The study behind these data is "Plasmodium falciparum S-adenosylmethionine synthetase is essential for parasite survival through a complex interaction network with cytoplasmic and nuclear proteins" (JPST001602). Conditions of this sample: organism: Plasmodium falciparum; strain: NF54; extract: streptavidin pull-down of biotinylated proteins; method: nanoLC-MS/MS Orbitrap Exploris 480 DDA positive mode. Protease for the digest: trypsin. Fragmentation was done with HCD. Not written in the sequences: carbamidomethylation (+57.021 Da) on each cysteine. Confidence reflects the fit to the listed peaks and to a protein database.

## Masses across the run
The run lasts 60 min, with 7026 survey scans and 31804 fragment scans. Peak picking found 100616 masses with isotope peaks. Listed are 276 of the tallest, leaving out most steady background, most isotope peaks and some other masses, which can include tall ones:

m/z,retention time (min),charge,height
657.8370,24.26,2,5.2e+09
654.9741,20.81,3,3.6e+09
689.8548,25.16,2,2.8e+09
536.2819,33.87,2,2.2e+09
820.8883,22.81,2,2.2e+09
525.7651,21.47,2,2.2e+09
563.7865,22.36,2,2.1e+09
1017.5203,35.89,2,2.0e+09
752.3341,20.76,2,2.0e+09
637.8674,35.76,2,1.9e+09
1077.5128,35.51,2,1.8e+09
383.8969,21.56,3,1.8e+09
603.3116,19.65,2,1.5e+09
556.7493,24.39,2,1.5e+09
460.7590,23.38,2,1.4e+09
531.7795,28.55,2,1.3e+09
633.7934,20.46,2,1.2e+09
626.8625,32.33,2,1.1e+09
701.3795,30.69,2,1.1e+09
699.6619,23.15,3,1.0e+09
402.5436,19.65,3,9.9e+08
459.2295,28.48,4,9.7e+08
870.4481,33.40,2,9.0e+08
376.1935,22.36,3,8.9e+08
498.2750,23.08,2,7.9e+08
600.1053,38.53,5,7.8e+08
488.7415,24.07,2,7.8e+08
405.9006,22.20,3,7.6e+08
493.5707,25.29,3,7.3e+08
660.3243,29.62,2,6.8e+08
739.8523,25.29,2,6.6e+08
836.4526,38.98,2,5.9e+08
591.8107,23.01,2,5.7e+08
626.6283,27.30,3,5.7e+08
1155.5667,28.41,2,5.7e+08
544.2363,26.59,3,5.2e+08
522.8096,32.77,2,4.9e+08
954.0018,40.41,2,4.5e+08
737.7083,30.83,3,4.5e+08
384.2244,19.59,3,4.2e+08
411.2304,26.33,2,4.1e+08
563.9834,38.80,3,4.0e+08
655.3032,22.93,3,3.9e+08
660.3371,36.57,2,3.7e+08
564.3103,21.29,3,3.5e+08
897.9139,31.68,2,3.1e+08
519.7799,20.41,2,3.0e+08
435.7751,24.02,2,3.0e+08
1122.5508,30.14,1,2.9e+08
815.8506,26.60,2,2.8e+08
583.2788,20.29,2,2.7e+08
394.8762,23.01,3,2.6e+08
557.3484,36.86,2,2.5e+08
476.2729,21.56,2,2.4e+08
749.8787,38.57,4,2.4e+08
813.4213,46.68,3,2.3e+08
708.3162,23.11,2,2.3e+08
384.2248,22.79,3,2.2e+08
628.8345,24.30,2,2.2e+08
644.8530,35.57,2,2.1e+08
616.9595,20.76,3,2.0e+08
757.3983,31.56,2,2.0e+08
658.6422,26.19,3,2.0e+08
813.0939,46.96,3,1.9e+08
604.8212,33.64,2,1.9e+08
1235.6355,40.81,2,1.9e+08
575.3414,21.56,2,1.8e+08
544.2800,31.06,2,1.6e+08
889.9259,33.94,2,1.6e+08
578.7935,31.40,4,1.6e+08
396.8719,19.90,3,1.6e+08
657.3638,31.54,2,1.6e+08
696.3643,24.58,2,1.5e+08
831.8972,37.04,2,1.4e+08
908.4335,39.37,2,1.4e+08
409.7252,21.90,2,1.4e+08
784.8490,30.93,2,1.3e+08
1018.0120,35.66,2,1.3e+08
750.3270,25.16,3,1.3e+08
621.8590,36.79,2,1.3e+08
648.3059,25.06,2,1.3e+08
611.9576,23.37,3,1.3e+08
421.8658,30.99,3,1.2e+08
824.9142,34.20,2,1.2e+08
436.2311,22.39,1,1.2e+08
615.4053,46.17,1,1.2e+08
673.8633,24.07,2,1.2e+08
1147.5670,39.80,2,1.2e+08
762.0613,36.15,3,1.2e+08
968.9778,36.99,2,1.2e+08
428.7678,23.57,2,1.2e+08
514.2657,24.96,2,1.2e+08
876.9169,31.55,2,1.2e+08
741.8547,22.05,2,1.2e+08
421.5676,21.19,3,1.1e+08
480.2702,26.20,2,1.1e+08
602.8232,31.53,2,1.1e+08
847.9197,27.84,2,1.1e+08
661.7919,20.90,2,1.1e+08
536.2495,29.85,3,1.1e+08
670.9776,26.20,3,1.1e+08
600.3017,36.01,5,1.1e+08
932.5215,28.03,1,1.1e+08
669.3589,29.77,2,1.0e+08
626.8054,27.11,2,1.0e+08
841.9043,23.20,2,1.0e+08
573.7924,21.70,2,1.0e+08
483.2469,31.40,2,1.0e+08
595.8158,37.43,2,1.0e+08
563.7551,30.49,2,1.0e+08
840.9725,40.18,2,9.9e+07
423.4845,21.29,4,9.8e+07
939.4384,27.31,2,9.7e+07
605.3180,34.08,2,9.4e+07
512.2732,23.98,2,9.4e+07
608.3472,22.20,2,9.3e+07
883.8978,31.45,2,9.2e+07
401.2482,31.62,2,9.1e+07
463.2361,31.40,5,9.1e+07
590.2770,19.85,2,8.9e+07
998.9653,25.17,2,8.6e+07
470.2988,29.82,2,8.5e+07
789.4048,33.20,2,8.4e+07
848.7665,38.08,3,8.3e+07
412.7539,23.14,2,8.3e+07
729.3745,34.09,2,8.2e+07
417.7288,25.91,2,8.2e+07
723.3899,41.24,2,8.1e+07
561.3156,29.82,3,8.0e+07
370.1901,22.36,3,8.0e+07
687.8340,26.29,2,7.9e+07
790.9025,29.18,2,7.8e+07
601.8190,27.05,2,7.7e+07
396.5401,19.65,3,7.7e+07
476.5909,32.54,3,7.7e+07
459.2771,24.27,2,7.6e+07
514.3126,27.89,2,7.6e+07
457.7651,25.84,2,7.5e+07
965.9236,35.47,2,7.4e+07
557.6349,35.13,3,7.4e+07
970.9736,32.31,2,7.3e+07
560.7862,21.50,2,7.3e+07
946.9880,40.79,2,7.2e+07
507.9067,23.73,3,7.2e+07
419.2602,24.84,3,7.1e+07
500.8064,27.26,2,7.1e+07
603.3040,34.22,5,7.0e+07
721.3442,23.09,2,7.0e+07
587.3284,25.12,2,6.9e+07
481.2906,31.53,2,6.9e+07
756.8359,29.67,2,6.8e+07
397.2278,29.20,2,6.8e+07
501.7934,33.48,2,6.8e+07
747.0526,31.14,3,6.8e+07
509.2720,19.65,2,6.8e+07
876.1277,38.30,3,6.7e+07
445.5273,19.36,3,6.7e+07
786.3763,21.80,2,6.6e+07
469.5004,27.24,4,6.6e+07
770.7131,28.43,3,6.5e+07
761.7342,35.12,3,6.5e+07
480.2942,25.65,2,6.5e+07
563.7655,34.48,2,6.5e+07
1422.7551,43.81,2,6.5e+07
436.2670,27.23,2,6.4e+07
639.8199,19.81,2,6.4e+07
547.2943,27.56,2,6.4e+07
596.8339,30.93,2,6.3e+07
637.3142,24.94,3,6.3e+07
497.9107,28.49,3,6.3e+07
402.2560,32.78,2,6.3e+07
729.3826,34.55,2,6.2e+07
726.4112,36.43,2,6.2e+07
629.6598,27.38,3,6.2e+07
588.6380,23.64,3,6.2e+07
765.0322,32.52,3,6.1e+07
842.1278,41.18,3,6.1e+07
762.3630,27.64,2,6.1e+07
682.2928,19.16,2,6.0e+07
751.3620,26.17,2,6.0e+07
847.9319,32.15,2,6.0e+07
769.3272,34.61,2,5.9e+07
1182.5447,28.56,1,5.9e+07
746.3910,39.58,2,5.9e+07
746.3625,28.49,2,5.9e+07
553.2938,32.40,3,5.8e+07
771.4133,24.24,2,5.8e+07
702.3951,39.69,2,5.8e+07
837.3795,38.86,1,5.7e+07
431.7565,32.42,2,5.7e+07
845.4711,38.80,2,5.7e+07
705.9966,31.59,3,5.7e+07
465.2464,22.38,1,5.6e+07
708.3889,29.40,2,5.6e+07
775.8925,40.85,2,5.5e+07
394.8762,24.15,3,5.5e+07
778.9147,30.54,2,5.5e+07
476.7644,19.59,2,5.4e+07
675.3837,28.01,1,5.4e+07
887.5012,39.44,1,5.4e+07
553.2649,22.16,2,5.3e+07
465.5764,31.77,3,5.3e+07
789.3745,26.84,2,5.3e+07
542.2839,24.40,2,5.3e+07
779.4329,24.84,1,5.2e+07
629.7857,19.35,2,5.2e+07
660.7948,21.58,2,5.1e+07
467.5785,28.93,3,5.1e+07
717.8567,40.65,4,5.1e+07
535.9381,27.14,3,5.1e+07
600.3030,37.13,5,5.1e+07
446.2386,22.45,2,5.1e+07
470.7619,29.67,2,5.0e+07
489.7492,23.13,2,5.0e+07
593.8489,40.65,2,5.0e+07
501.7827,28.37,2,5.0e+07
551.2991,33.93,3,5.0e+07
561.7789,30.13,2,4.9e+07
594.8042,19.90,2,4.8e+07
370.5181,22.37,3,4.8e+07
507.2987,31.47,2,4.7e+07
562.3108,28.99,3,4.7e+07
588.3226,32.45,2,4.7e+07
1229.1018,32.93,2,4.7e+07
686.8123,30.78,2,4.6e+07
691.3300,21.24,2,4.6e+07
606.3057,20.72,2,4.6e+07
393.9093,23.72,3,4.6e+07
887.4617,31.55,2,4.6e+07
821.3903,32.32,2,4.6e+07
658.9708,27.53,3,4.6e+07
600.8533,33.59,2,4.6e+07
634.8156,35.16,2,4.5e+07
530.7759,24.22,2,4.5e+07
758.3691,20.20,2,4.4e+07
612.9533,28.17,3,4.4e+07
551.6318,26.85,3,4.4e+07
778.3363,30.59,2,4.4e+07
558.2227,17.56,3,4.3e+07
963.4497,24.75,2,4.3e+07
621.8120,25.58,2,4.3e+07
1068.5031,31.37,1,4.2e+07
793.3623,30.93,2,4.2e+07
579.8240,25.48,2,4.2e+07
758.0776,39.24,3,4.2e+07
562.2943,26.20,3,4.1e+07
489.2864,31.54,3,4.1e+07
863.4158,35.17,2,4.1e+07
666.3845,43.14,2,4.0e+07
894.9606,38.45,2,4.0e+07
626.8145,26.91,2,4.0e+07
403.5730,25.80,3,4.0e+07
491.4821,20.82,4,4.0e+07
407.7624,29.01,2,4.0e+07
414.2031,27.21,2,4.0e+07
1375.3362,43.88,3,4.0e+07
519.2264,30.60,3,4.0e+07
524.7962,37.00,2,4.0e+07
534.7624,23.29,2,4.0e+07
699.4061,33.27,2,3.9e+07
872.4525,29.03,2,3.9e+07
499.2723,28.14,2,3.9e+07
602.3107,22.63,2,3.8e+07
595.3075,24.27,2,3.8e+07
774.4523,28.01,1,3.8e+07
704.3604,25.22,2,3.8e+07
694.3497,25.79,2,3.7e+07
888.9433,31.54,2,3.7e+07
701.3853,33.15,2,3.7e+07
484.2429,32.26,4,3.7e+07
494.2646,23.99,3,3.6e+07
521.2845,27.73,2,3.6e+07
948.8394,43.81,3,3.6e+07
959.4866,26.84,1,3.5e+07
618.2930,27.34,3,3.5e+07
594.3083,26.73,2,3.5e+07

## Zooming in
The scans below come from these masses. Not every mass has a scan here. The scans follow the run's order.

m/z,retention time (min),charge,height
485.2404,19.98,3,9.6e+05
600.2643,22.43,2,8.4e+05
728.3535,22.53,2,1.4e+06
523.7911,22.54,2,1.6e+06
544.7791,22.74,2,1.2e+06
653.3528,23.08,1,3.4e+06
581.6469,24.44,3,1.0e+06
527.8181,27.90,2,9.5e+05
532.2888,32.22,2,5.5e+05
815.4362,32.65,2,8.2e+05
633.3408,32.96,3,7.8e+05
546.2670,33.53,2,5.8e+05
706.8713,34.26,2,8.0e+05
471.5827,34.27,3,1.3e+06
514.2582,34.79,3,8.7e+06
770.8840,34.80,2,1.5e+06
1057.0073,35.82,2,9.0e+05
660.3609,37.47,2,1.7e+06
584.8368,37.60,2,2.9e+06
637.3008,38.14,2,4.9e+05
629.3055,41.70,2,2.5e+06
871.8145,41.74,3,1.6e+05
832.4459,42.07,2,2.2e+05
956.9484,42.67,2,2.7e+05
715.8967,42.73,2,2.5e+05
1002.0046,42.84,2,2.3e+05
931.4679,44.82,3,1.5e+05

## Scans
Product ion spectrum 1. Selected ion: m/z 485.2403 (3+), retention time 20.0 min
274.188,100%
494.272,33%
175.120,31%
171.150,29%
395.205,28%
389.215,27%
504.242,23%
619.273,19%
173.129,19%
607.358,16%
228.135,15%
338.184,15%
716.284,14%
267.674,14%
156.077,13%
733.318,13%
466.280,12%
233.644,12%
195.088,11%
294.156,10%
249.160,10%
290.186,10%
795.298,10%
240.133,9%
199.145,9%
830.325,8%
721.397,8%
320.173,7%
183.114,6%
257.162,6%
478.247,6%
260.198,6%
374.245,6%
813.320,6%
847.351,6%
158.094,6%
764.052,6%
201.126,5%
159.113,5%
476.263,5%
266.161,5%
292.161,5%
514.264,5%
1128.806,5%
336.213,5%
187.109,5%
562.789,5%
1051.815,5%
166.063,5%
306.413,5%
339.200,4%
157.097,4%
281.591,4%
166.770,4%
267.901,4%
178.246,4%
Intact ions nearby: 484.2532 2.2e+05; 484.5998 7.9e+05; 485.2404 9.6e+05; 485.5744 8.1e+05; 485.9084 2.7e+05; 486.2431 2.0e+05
Hits:
1. SIHGVLNNDDDVR [0.99]
Peaks accounted for: 175.12 [y1], 274.19 [y2], 389.22 [y3], 504.24 [y4], 619.27 [y5], 733.32 [y6], 847.35 [y7], 201.13 [b2], 338.18 [b3], 395.21 [b4], 494.27 [b5], 607.36 [b6], 721.40 [b7], 158.09 [y1-17], 257.16 [y2-17], 716.28 [y6-17], 830.33 [y7-17], 183.11 [b2-18], 320.17 [b3-18], 476.26 [b5-18], 173.13 [a2], 466.28 [a5], 157.10 [GV internal], 195.09 [HG internal], 228.14 [LN internal], 294.16 [HGV internal]

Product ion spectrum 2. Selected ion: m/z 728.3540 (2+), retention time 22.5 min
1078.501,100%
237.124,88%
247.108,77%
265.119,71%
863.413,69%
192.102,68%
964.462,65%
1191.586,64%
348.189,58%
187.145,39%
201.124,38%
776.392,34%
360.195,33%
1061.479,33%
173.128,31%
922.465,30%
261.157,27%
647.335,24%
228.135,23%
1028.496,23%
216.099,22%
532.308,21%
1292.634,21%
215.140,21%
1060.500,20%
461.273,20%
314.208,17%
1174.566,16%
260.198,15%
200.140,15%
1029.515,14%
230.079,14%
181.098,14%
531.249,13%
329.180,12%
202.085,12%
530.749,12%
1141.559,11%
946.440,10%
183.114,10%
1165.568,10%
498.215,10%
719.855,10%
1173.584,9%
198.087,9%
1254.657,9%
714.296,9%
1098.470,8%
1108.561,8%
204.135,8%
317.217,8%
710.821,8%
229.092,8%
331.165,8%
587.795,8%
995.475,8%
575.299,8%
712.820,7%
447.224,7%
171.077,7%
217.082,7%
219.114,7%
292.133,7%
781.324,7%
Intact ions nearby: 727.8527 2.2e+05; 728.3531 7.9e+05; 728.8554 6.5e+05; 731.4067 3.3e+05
Hits:
1. YTLNTSEDALSNK [0.99]
Peaks accounted for: 261.16 [y2], 348.19 [y3], 461.27 [y4], 532.31 [y5], 647.34 [y6], 863.41 [y8], 964.46 [y9], 1078.50 [y10], 1191.59 [y11], 1292.63 [y12], 265.12 [b2], 331.17 [y3-17], 1060.50 [y10-18], 1061.48 [y10-17], 530.75 [y10-18^2+], 1173.58 [y11-18], 1174.57 [y11-17], 247.11 [b2-18], 360.20 [b3-18], 237.12 [a2], 173.13 [LS-28 internal], 183.11 [LS-18 internal], 187.15 [TL-28 internal], 198.09 [NT-18 internal], 200.14 [LN-28 internal], 201.12 [LS internal], 202.09 [SN internal], 215.14 [TL internal], 216.10 [NT internal], 217.08 [SE internal], 228.14 [LN internal], 329.18 [TLN internal], 531.25 [y10-18^2+ iso1]

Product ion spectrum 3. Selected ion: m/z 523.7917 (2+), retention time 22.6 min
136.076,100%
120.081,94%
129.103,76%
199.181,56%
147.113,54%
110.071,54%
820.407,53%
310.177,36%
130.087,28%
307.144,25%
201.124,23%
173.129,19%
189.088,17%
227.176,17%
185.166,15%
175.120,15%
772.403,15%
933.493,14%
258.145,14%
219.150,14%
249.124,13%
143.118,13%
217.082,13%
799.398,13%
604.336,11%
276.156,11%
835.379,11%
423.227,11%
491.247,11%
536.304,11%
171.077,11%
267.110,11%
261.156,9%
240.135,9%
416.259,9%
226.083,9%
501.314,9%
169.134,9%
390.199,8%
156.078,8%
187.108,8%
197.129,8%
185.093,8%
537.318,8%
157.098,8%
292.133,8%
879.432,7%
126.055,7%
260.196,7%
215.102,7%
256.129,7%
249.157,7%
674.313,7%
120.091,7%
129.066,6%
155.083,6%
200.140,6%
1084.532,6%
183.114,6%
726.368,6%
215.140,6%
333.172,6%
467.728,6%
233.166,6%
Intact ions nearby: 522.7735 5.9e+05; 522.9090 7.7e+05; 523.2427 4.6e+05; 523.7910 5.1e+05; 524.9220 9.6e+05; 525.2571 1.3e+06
Hits:
1. ILSELTNEK [0.99]
Peaks accounted for: 147.11 [y1], 276.16 [y2], 390.20 [y3], 491.25 [y4], 604.34 [y5], 820.41 [y7], 933.49 [y8], 227.18 [b2], 129.10 [y1-18], 130.09 [y1-17], 258.15 [y2-18], 199.18 [a2]

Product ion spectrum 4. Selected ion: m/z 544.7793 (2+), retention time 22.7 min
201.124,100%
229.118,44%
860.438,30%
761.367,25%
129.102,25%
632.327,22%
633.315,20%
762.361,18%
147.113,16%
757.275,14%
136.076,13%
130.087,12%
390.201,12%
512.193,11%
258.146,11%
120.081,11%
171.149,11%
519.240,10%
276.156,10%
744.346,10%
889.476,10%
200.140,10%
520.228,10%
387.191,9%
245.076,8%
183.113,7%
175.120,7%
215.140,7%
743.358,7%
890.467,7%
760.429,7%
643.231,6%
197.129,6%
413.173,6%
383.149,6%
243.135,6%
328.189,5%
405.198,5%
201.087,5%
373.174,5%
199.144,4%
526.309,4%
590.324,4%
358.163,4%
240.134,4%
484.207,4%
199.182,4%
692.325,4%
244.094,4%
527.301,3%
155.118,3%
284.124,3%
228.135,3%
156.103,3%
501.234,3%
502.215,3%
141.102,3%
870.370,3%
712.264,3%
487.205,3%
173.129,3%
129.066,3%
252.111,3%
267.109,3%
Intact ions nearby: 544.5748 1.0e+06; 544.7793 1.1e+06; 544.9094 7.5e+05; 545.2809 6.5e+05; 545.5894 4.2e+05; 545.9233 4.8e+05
Hits:
1. DIVEIENEK [0.99]
Peaks accounted for: 147.11 [y1], 276.16 [y2], 390.20 [y3], 519.24 [y4], 632.33 [y5], 761.37 [y6], 860.44 [y7], 229.12 [b2], 328.19 [b3], 129.10 [y1-18], 130.09 [y1-17], 258.15 [y2-18], 373.17 [y3-17], 501.23 [y4-18], 502.22 [y4-17], 743.36 [y6-18], 744.35 [y6-17], 201.12 [a2], 215.14 [EI-28 internal], 243.14 [EI internal], 244.09 [EN internal]
Looks chimeric with: MNHEMNIELDEEK, charge 3, m/z 544.58; its peaks: 383.15 [b3], 405.20 [y3], 512.19 [b4], 520.23 [y4], 643.23 [b5], 757.28 [b6]

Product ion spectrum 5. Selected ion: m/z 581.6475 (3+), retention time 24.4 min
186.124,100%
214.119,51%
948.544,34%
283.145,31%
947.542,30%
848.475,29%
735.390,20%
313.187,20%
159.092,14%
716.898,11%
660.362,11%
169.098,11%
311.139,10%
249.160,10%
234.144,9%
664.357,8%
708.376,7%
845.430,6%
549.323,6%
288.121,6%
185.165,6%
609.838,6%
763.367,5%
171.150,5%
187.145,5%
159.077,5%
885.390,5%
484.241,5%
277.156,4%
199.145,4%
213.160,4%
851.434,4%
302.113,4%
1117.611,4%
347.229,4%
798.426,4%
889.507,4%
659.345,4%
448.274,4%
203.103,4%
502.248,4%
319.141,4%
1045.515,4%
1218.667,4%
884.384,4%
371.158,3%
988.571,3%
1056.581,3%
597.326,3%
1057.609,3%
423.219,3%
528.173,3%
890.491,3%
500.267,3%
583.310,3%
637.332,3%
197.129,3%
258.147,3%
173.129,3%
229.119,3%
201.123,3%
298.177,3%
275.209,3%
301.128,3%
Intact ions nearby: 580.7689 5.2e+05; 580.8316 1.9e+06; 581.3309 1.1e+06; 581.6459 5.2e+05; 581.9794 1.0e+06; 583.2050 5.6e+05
Hits:
1. FYLTTEVDKEEIKK [0.99]
Peaks accounted for: 275.21 [y2], 889.51 [y7], 988.57 [y8], 1117.61 [y9], 1218.67 [y10], 609.84 [y10^2+], 660.36 [y11^2+], 716.90 [y12^2+], 798.43 [y13^2+], 311.14 [b2], 708.38 [y12-17^2+], 283.15 [a2]
Looks chimeric with: NVVLADTTISK, charge 2, m/z 580.83; its peaks: 214.12 [b2], 234.14 [y2], 313.19 [b3], 347.23 [y3], 448.27 [y4], 549.32 [y5], 664.36 [y6], 735.39 [y7], 848.48 [y8], 947.54 [y9]

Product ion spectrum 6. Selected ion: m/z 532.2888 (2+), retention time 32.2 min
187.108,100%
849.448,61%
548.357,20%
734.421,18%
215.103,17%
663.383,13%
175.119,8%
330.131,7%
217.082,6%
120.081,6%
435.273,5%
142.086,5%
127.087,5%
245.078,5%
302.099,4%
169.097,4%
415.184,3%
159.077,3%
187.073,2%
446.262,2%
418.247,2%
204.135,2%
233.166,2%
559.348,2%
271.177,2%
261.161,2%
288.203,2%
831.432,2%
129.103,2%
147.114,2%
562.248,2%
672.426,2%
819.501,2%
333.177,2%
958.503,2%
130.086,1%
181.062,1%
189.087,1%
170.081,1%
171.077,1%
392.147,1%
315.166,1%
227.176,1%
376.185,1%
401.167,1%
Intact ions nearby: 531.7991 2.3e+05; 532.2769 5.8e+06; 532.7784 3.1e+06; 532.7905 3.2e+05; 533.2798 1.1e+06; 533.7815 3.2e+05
Hits:
1. DEFLIIEGK [0.99]
Peaks accounted for: 147.11 [y1], 204.14 [y2], 333.18 [y3], 446.26 [y4], 559.35 [y5], 672.43 [y6], 819.50 [y7], 245.08 [b2], 392.15 [b3], 129.10 [y1-18], 130.09 [y1-17], 187.11 [y2-17], 315.17 [y3-18], 217.08 [a2], 120.08 [immonium F]
Looks chimeric with: DVDADLFIR, charge 2, m/z 532.28; its peaks: 175.12 [y1], 215.10 [b2], 288.20 [y2], 330.13 [b3], 401.17 [b4], 435.27 [y3], 548.36 [y4], 663.38 [y5], 734.42 [y6], 849.45 [y7]

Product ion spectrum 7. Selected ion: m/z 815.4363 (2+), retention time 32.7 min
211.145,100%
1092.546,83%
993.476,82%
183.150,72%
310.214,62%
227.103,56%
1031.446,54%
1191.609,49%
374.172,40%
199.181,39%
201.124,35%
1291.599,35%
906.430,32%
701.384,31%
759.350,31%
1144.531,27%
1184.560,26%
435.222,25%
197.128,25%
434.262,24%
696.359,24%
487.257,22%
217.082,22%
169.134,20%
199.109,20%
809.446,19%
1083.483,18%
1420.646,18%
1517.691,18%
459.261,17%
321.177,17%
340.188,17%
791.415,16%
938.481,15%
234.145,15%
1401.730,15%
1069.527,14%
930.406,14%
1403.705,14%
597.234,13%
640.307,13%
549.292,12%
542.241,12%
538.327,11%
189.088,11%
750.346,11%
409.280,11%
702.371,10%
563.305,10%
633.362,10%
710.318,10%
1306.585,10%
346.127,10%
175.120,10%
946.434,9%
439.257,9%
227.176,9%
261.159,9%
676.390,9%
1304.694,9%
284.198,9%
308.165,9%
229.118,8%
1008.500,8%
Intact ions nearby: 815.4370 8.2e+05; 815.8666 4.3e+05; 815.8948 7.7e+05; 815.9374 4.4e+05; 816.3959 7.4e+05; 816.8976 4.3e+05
Hits:
1. EVPLVVSN[Deamidated]DIESLSK [0.98]
Peaks accounted for: 234.15 [y2], 434.26 [y4], 563.31 [y5], 676.39 [y6], 791.42 [y7], 993.48 [y9], 1092.55 [y10], 1191.61 [y11], 1304.69 [y12], 701.38 [y13^2+], 229.12 [b2], 439.26 [b4], 538.33 [b5], 308.17 [b3-18], 201.12 [a2], 310.21 [VPL internal], 409.28 [VPLV internal]

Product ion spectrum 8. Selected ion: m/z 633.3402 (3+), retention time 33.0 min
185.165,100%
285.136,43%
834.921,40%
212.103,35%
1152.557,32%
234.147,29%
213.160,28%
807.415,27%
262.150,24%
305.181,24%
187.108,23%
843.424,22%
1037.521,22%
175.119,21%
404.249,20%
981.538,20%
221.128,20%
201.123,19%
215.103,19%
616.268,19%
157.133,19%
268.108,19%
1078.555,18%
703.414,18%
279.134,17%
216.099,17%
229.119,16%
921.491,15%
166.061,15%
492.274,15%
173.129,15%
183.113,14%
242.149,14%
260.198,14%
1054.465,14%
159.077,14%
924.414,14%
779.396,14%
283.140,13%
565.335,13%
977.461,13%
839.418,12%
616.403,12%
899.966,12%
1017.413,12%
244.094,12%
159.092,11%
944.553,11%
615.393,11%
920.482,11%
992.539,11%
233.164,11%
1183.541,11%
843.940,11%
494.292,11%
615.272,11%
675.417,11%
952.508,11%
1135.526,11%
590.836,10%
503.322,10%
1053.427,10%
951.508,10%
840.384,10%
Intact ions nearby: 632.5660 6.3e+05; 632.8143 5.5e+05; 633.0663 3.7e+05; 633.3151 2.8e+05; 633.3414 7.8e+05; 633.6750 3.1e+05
Hits:
1. VLQDFDHVDNVLVVASK [0.99]
Peaks accounted for: 234.15 [y2], 305.18 [y3], 404.25 [y4], 503.32 [y5], 616.40 [y6], 944.55 [y9], 590.84 [y11^2+], 779.40 [y14^2+], 843.42 [y15^2+], 899.97 [y16^2+], 213.16 [b2], 1183.54 [b10], 834.92 [y15-17^2+], 185.17 [a2]

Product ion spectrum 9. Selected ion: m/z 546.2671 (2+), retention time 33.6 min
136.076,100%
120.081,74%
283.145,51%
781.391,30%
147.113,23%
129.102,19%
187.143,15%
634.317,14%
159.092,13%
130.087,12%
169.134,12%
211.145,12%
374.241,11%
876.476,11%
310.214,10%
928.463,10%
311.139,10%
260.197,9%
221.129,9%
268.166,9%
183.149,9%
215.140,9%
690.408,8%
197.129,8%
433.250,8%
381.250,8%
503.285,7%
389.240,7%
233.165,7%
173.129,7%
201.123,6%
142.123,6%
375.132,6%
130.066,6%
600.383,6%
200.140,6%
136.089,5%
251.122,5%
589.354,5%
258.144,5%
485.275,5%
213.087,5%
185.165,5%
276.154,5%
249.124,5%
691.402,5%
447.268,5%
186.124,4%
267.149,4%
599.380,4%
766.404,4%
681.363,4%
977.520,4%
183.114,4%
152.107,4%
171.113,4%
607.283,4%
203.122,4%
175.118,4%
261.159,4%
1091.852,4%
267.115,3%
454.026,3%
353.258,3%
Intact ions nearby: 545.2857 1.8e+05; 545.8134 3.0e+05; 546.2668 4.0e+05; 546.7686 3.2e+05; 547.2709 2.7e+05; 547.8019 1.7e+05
Hits:
1. YFFMENLK [0.99]
Peaks accounted for: 147.11 [y1], 260.20 [y2], 374.24 [y3], 503.29 [y4], 634.32 [y5], 781.39 [y6], 928.46 [y7], 311.14 [b2], 129.10 [y1-18], 130.09 [y1-17], 485.28 [y4-18], 283.15 [a2], 375.13 [MEN internal], 120.08 [immonium F], 136.08 [immonium Y]

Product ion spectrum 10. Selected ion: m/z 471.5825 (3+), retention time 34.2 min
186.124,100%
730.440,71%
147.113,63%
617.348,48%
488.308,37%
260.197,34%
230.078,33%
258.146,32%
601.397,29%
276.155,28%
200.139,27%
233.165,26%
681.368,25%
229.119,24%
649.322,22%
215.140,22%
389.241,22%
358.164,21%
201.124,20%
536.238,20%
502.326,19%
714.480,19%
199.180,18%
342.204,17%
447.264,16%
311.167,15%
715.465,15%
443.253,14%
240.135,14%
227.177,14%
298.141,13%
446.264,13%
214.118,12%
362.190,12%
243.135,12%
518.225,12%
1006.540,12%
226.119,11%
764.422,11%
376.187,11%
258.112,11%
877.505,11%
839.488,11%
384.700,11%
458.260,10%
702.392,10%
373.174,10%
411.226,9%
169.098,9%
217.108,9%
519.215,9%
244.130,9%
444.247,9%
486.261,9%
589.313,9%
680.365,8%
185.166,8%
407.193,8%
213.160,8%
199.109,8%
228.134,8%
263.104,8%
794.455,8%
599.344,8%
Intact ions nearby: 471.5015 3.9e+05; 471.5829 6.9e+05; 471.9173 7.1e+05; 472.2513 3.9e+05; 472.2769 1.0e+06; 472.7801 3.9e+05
Hits:
1. YDKELFDLLEK [0.99]
Peaks accounted for: 147.11 [y1], 276.16 [y2], 389.24 [y3], 502.33 [y4], 617.35 [y5], 764.42 [y6], 877.51 [y7], 1006.54 [y8], 407.19 [b3], 536.24 [b4], 649.32 [b5], 258.15 [y2-18], 599.34 [y5-18], 518.23 [b4-18], 519.22 [b4-17], 342.20 [DLL internal], 373.17 [DKE internal], 376.19 [LFD internal], 486.26 [DKEL internal]

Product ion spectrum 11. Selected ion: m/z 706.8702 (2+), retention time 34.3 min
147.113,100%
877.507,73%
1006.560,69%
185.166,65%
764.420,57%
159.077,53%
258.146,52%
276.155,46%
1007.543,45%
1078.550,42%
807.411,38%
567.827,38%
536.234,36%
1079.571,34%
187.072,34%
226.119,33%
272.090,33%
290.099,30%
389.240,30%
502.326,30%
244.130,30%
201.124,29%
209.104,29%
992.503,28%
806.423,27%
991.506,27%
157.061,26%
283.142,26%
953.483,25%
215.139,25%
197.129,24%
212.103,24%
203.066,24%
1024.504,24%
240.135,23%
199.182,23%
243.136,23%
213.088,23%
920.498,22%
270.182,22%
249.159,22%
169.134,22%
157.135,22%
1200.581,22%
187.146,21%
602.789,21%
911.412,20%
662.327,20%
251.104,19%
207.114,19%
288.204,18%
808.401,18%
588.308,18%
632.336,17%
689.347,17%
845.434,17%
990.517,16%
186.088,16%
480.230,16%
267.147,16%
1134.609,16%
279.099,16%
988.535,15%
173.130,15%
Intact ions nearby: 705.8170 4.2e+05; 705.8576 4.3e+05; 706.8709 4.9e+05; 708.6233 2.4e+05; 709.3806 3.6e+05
Same neutral mass as scan 10, in a different charge state and at about the same time. Shared peaks include scan 10's b4, y1, y2, y3, y4, y6, y7 and y8.
Hits:
1. YDKELFDLLEK [0.99]
Peaks accounted for: 147.11 [y1], 276.16 [y2], 389.24 [y3], 502.33 [y4], 764.42 [y6], 877.51 [y7], 1006.56 [y8], 567.83 [y9^2+], 279.10 [b2], 536.23 [b4], 911.41 [b7], 1024.50 [b8], 258.15 [y2-18], 988.54 [y8-18], 251.10 [a2]

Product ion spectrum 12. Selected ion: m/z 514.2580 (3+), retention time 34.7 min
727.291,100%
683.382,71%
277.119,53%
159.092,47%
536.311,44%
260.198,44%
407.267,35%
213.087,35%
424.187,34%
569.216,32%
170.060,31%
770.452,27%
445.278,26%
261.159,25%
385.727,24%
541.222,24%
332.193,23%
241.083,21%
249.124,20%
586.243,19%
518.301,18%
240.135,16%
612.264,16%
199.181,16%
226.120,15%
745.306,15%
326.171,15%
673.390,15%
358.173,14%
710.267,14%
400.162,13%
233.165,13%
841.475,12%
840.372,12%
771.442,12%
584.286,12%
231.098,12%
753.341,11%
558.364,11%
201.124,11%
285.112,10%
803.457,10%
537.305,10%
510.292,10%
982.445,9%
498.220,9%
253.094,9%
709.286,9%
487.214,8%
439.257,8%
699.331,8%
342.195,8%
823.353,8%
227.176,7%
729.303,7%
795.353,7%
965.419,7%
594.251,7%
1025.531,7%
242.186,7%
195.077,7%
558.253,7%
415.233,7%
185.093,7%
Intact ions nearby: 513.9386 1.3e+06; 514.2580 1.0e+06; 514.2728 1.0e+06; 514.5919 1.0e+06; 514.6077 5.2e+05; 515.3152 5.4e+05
Hits:
1. EEEKNDLFEFLK [0.99]
Peaks accounted for: 260.20 [y2], 407.27 [y3], 536.31 [y4], 683.38 [y5], 342.20 [y5^2+], 1025.53 [y8], 745.31 [b6], 242.19 [y2-18], 518.30 [y4-18], 241.08 [b2-18], 498.22 [b4-18], 612.26 [b5-18], 727.29 [b6-18], 840.37 [b7-18], 231.10 [a2], 358.17 [KND internal], 424.19 [FEF internal], 487.21 [EKND internal]

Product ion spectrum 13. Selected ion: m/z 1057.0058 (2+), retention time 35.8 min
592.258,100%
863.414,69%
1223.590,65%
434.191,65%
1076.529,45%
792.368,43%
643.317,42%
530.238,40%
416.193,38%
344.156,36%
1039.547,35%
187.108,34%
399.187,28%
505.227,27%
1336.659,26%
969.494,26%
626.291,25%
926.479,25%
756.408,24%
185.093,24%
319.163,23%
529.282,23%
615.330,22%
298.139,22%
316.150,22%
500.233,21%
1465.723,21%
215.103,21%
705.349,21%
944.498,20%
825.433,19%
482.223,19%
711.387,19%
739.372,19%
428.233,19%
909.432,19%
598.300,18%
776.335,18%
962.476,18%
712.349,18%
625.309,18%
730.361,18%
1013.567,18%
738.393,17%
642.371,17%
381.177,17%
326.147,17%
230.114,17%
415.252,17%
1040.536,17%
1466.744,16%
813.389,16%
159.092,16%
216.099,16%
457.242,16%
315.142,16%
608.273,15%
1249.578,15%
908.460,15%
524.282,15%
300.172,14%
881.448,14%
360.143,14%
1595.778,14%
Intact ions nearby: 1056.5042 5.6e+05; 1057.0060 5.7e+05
Hits: unidentified

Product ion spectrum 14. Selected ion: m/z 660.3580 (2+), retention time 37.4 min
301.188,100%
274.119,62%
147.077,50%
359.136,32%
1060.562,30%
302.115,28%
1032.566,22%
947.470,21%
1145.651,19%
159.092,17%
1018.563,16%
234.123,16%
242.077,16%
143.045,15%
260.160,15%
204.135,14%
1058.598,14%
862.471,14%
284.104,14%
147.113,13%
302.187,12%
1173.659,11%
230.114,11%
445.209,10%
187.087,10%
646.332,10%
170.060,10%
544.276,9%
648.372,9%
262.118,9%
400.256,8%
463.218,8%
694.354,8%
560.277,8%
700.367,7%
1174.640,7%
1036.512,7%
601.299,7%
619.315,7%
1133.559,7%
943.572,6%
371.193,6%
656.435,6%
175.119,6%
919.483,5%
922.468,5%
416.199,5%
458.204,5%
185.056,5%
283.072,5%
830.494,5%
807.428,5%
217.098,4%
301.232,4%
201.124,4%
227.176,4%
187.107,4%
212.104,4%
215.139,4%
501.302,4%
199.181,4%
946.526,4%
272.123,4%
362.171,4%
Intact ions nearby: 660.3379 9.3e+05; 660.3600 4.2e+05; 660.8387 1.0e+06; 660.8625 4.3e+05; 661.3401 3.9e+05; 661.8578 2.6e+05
Hits:
1. NFDLRPGFIIQ [0.99]
Peaks accounted for: 147.08 [y1], 260.16 [y2], 830.49 [y7], 943.57 [y8], 1058.60 [y9], 262.12 [b2], 646.33 [b5], 947.47 [b8], 1060.56 [b9], 359.14 [b3-18], 234.12 [a2], 919.48 [a8], 1032.57 [a9]

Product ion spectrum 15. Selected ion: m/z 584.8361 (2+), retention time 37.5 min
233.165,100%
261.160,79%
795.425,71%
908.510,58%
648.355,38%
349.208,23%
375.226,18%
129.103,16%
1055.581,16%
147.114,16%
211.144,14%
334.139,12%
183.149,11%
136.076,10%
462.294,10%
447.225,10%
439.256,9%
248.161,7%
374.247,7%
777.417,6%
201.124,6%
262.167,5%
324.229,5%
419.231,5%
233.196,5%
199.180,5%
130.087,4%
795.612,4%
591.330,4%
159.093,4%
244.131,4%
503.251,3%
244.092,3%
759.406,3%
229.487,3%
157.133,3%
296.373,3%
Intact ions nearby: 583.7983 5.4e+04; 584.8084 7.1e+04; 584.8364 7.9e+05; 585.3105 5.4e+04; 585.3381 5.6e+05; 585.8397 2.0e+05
Hits:
1. IFIFGEITTK [0.99]
Peaks accounted for: 147.11 [y1], 248.16 [y2], 349.21 [y3], 462.29 [y4], 591.33 [y5], 648.36 [y6], 795.43 [y7], 908.51 [y8], 1055.58 [y9], 261.16 [b2], 374.25 [b3], 129.10 [y1-18], 130.09 [y1-17], 777.42 [y7-18], 233.17 [a2], 334.14 [FGE internal], 447.23 [IFGE internal]

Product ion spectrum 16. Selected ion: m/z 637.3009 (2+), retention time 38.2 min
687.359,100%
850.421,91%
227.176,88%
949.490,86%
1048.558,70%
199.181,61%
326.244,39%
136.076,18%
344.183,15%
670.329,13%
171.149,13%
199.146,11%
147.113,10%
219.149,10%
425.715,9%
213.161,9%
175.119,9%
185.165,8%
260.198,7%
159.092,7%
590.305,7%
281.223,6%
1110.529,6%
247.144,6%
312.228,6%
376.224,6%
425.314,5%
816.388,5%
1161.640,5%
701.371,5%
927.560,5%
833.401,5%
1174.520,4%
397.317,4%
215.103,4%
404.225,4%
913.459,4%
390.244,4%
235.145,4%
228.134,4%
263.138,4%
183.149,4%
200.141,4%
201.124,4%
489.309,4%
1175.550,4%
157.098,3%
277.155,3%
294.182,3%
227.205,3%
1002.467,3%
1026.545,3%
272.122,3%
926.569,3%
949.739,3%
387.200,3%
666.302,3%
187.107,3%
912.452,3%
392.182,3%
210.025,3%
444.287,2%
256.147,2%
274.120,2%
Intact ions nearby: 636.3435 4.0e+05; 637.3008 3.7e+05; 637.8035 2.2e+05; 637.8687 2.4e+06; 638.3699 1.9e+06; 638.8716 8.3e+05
Hits:
1. VGDWDLM[Oxidation]FFK [0.90]
Peaks accounted for: 147.11 [y1], 294.18 [y2], 701.37 [y5], 816.39 [y6], 1002.47 [y7], 1174.52 [y9], 157.10 [b2], 272.12 [b3], 277.16 [y2-17], 1110.53 [y9-64], 159.09 [immonium W]
Looks chimeric with: LLVVYPWTQR, charge 2, m/z 637.87; its peaks: 175.12 [y1], 227.18 [b2], 326.24 [b3], 404.23 [y3], 425.31 [b4], 590.31 [y4], 687.36 [y5], 850.42 [y6], 949.49 [y7], 1048.56 [y8], 1161.64 [y9]

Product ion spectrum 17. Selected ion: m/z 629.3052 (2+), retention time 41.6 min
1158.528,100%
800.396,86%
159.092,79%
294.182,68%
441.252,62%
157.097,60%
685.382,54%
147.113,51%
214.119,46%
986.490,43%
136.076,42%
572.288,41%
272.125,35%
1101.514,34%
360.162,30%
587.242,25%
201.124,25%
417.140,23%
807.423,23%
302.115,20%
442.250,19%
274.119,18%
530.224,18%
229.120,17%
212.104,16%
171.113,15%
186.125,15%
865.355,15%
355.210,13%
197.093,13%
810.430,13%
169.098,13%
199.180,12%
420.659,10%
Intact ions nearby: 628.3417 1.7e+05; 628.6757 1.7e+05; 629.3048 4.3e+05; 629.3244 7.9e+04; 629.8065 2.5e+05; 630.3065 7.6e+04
Against scan 16, the neutral mass is about 15.99 Da lighter. Recurring here: scan 16's b2, b3, y1 and y2. Moved by the same mass: that scan's y5 to 685.38, y6 to 800.40, y7 to 986.49, y9 to 1158.53.
Hits:
1. VGDWDLMFFK [0.99]
Peaks accounted for: 147.11 [y1], 294.18 [y2], 441.25 [y3], 572.29 [y4], 685.38 [y5], 800.40 [y6], 986.49 [y7], 1101.51 [y8], 1158.53 [y9], 157.10 [b2], 272.13 [b3], 201.12 [DL-28 internal], 229.12 [DL internal], 274.12 [DW-28 internal], 302.12 [DW internal], 360.16 [DLM internal], 417.14 [DWD internal], 530.22 [DWDL internal], 159.09 [immonium W]

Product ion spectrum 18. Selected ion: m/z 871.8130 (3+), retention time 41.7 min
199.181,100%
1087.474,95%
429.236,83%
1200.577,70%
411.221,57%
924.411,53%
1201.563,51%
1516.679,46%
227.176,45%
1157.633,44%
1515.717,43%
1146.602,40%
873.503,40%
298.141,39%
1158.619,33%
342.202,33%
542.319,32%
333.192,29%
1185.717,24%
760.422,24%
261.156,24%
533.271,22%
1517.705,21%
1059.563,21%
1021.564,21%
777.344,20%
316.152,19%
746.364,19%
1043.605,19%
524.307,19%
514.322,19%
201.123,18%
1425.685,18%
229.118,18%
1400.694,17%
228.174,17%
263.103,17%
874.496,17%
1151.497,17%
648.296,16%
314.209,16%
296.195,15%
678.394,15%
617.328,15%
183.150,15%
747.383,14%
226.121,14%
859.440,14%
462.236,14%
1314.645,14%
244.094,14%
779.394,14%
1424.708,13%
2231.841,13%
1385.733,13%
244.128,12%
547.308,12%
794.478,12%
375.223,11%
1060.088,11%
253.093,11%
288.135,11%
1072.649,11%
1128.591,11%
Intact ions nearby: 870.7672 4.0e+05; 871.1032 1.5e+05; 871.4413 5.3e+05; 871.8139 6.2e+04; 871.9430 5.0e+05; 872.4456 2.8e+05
Hits:
1. KVPQIEVTFDIDANGILNVTAVEK [0.90]
Peaks accounted for: 375.22 [y3], 547.31 [y5], 760.42 [y7], 873.50 [y8], 1043.61 [y10], 228.17 [b2], 794.48 [b7], 1157.63 [b10], 1385.73 [b12], 429.24 [y4-17]
Looks chimeric with: LIDSLIYFEDAEWK, charge 2, m/z 871.44; its peaks: 227.18 [b2], 333.19 [y2], 342.20 [b3], 462.24 [y3], 533.27 [y4], 542.32 [b5], 648.30 [y5], 777.34 [y6], 924.41 [y7], 1087.47 [y8]

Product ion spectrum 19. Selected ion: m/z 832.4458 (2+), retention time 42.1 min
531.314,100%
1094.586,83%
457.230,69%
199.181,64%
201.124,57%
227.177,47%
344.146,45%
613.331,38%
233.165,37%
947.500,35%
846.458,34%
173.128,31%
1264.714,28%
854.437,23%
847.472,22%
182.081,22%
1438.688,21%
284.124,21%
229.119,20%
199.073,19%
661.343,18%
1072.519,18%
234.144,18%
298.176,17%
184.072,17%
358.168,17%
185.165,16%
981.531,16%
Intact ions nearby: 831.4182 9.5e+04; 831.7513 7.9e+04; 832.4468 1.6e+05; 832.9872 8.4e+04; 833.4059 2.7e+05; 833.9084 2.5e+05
Hits:
1. LLDDIFTSLDPSISK [0.99]
Peaks accounted for: 234.14 [y2], 531.31 [y5], 846.46 [y8], 947.50 [y9], 1094.59 [y10], 227.18 [b2], 457.23 [b4], 199.18 [a2], 173.13 [SL-28 internal], 201.12 [SL internal], 229.12 [LD internal], 298.18 [PSI internal], 344.15 [LDD internal]

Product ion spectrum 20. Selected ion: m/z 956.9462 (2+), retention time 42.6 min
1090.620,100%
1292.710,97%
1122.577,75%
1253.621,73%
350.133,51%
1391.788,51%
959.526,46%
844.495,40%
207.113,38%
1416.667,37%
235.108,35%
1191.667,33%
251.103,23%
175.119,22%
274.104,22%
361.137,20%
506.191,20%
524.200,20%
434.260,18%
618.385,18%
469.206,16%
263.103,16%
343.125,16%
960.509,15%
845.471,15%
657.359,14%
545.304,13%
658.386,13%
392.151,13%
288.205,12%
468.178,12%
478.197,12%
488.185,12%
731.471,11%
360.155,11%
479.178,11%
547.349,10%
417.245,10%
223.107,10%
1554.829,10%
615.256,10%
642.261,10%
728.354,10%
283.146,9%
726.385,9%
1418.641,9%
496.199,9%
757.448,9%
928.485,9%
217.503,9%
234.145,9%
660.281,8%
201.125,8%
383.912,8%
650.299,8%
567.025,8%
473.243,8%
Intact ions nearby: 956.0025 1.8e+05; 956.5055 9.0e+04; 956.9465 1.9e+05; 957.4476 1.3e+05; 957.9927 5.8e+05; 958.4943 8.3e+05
Hits:
1. SFDFYMYDSVIQEIR [0.99]
Peaks accounted for: 175.12 [y1], 288.21 [y2], 417.25 [y3], 545.30 [y4], 658.39 [y5], 757.45 [y6], 844.50 [y7], 959.53 [y8], 1122.58 [y9], 1253.62 [y10], 1416.67 [y11], 235.11 [b2], 350.13 [b3], 642.26 [b5-18], 207.11 [a2]

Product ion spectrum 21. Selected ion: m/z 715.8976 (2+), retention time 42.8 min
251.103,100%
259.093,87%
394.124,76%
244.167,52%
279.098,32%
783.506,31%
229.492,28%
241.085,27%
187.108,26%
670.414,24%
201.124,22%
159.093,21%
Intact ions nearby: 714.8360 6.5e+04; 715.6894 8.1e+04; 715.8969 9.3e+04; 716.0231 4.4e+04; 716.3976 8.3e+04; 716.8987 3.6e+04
Hits:
1. EELFELAIELPK [0.90]
Peaks accounted for: 244.17 [y2], 670.41 [y6], 783.51 [y7], 259.09 [b2], 241.09 [b2-18]

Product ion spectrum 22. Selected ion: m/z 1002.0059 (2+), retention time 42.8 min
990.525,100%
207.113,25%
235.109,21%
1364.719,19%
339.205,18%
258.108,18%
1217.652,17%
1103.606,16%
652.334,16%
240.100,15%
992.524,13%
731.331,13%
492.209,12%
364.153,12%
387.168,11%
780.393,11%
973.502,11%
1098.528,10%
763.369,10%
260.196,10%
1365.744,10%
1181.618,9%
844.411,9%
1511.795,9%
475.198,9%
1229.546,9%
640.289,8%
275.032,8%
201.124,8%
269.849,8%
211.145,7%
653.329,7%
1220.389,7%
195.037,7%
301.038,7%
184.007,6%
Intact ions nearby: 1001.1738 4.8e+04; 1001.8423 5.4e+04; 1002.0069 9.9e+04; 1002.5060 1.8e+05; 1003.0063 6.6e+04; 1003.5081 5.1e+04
Hits:
1. SFEQFFNIPIQYNDLK [0.99]
Peaks accounted for: 260.20 [y2], 652.33 [y5], 780.39 [y6], 990.53 [y8], 1103.61 [y9], 1217.65 [y10], 1364.72 [y11], 1511.80 [y12], 235.11 [b2], 364.15 [b3], 492.21 [b4], 763.37 [y6-17], 973.50 [y8-17], 207.11 [a2], 211.15 [IP internal], 240.10 [EQ-18 internal], 258.11 [EQ internal], 339.21 [PIQ internal]

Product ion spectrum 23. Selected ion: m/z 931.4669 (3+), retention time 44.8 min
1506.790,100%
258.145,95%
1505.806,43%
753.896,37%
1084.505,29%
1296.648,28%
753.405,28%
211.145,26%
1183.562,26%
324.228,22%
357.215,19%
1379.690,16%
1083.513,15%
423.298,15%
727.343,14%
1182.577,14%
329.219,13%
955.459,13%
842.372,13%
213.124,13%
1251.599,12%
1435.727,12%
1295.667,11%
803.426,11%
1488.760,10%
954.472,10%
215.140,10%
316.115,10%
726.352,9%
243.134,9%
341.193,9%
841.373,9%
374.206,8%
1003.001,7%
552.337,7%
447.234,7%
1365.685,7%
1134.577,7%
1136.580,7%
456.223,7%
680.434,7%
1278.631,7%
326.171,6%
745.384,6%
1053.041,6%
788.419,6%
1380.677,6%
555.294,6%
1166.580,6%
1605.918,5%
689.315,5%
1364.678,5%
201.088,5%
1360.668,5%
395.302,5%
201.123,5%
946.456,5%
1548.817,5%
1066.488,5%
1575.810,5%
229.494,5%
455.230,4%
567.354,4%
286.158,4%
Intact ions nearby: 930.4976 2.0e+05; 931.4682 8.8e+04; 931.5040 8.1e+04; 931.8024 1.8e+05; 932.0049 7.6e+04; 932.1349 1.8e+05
Hits:
1. AEDPLYVLDNNLAIDYNHYLDAIK [0.90]
Peaks accounted for: 1136.58 [y9], 1251.60 [y10], 1364.68 [y11], 1435.73 [y12], 1548.82 [y13], 946.46 [y16^2+], 1003.00 [y17^2+], 1296.65 [y22^2+], 201.09 [b2], 316.12 [b3], 689.32 [b6], 1365.69 [y11 iso1]

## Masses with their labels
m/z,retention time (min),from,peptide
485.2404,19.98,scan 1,SIHGVLNNDDDVR
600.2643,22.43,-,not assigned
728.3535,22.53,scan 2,YTLNTSEDALSNK
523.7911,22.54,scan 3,ILSELTNEK
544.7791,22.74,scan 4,DIVEIENEK
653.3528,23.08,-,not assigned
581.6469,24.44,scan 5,FYLTTEVDKEEIKK
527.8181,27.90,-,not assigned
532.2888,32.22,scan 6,DEFLIIEGK
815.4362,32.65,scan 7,EVPLVVSN[Deamidated]DIESLSK
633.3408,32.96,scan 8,VLQDFDHVDNVLVVASK
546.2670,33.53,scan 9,YFFMENLK
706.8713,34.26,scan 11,YDKELFDLLEK
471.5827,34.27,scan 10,YDKELFDLLEK
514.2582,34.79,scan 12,EEEKNDLFEFLK
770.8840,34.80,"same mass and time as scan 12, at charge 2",EEEKNDLFEFLK
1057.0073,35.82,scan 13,not assigned
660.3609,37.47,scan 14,NFDLRPGFIIQ
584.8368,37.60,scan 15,IFIFGEITTK
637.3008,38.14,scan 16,VGDWDLM[Oxidation]FFK
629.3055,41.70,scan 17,VGDWDLMFFK
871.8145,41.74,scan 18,KVPQIEVTFDIDANGILNVTAVEK
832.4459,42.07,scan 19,LLDDIFTSLDPSISK
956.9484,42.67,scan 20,SFDFYMYDSVIQEIR
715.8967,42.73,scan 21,EELFELAIELPK
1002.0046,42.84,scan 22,SFEQFFNIPIQYNDLK
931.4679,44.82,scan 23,AEDPLYVLDNNLAIDYNHYLDAIK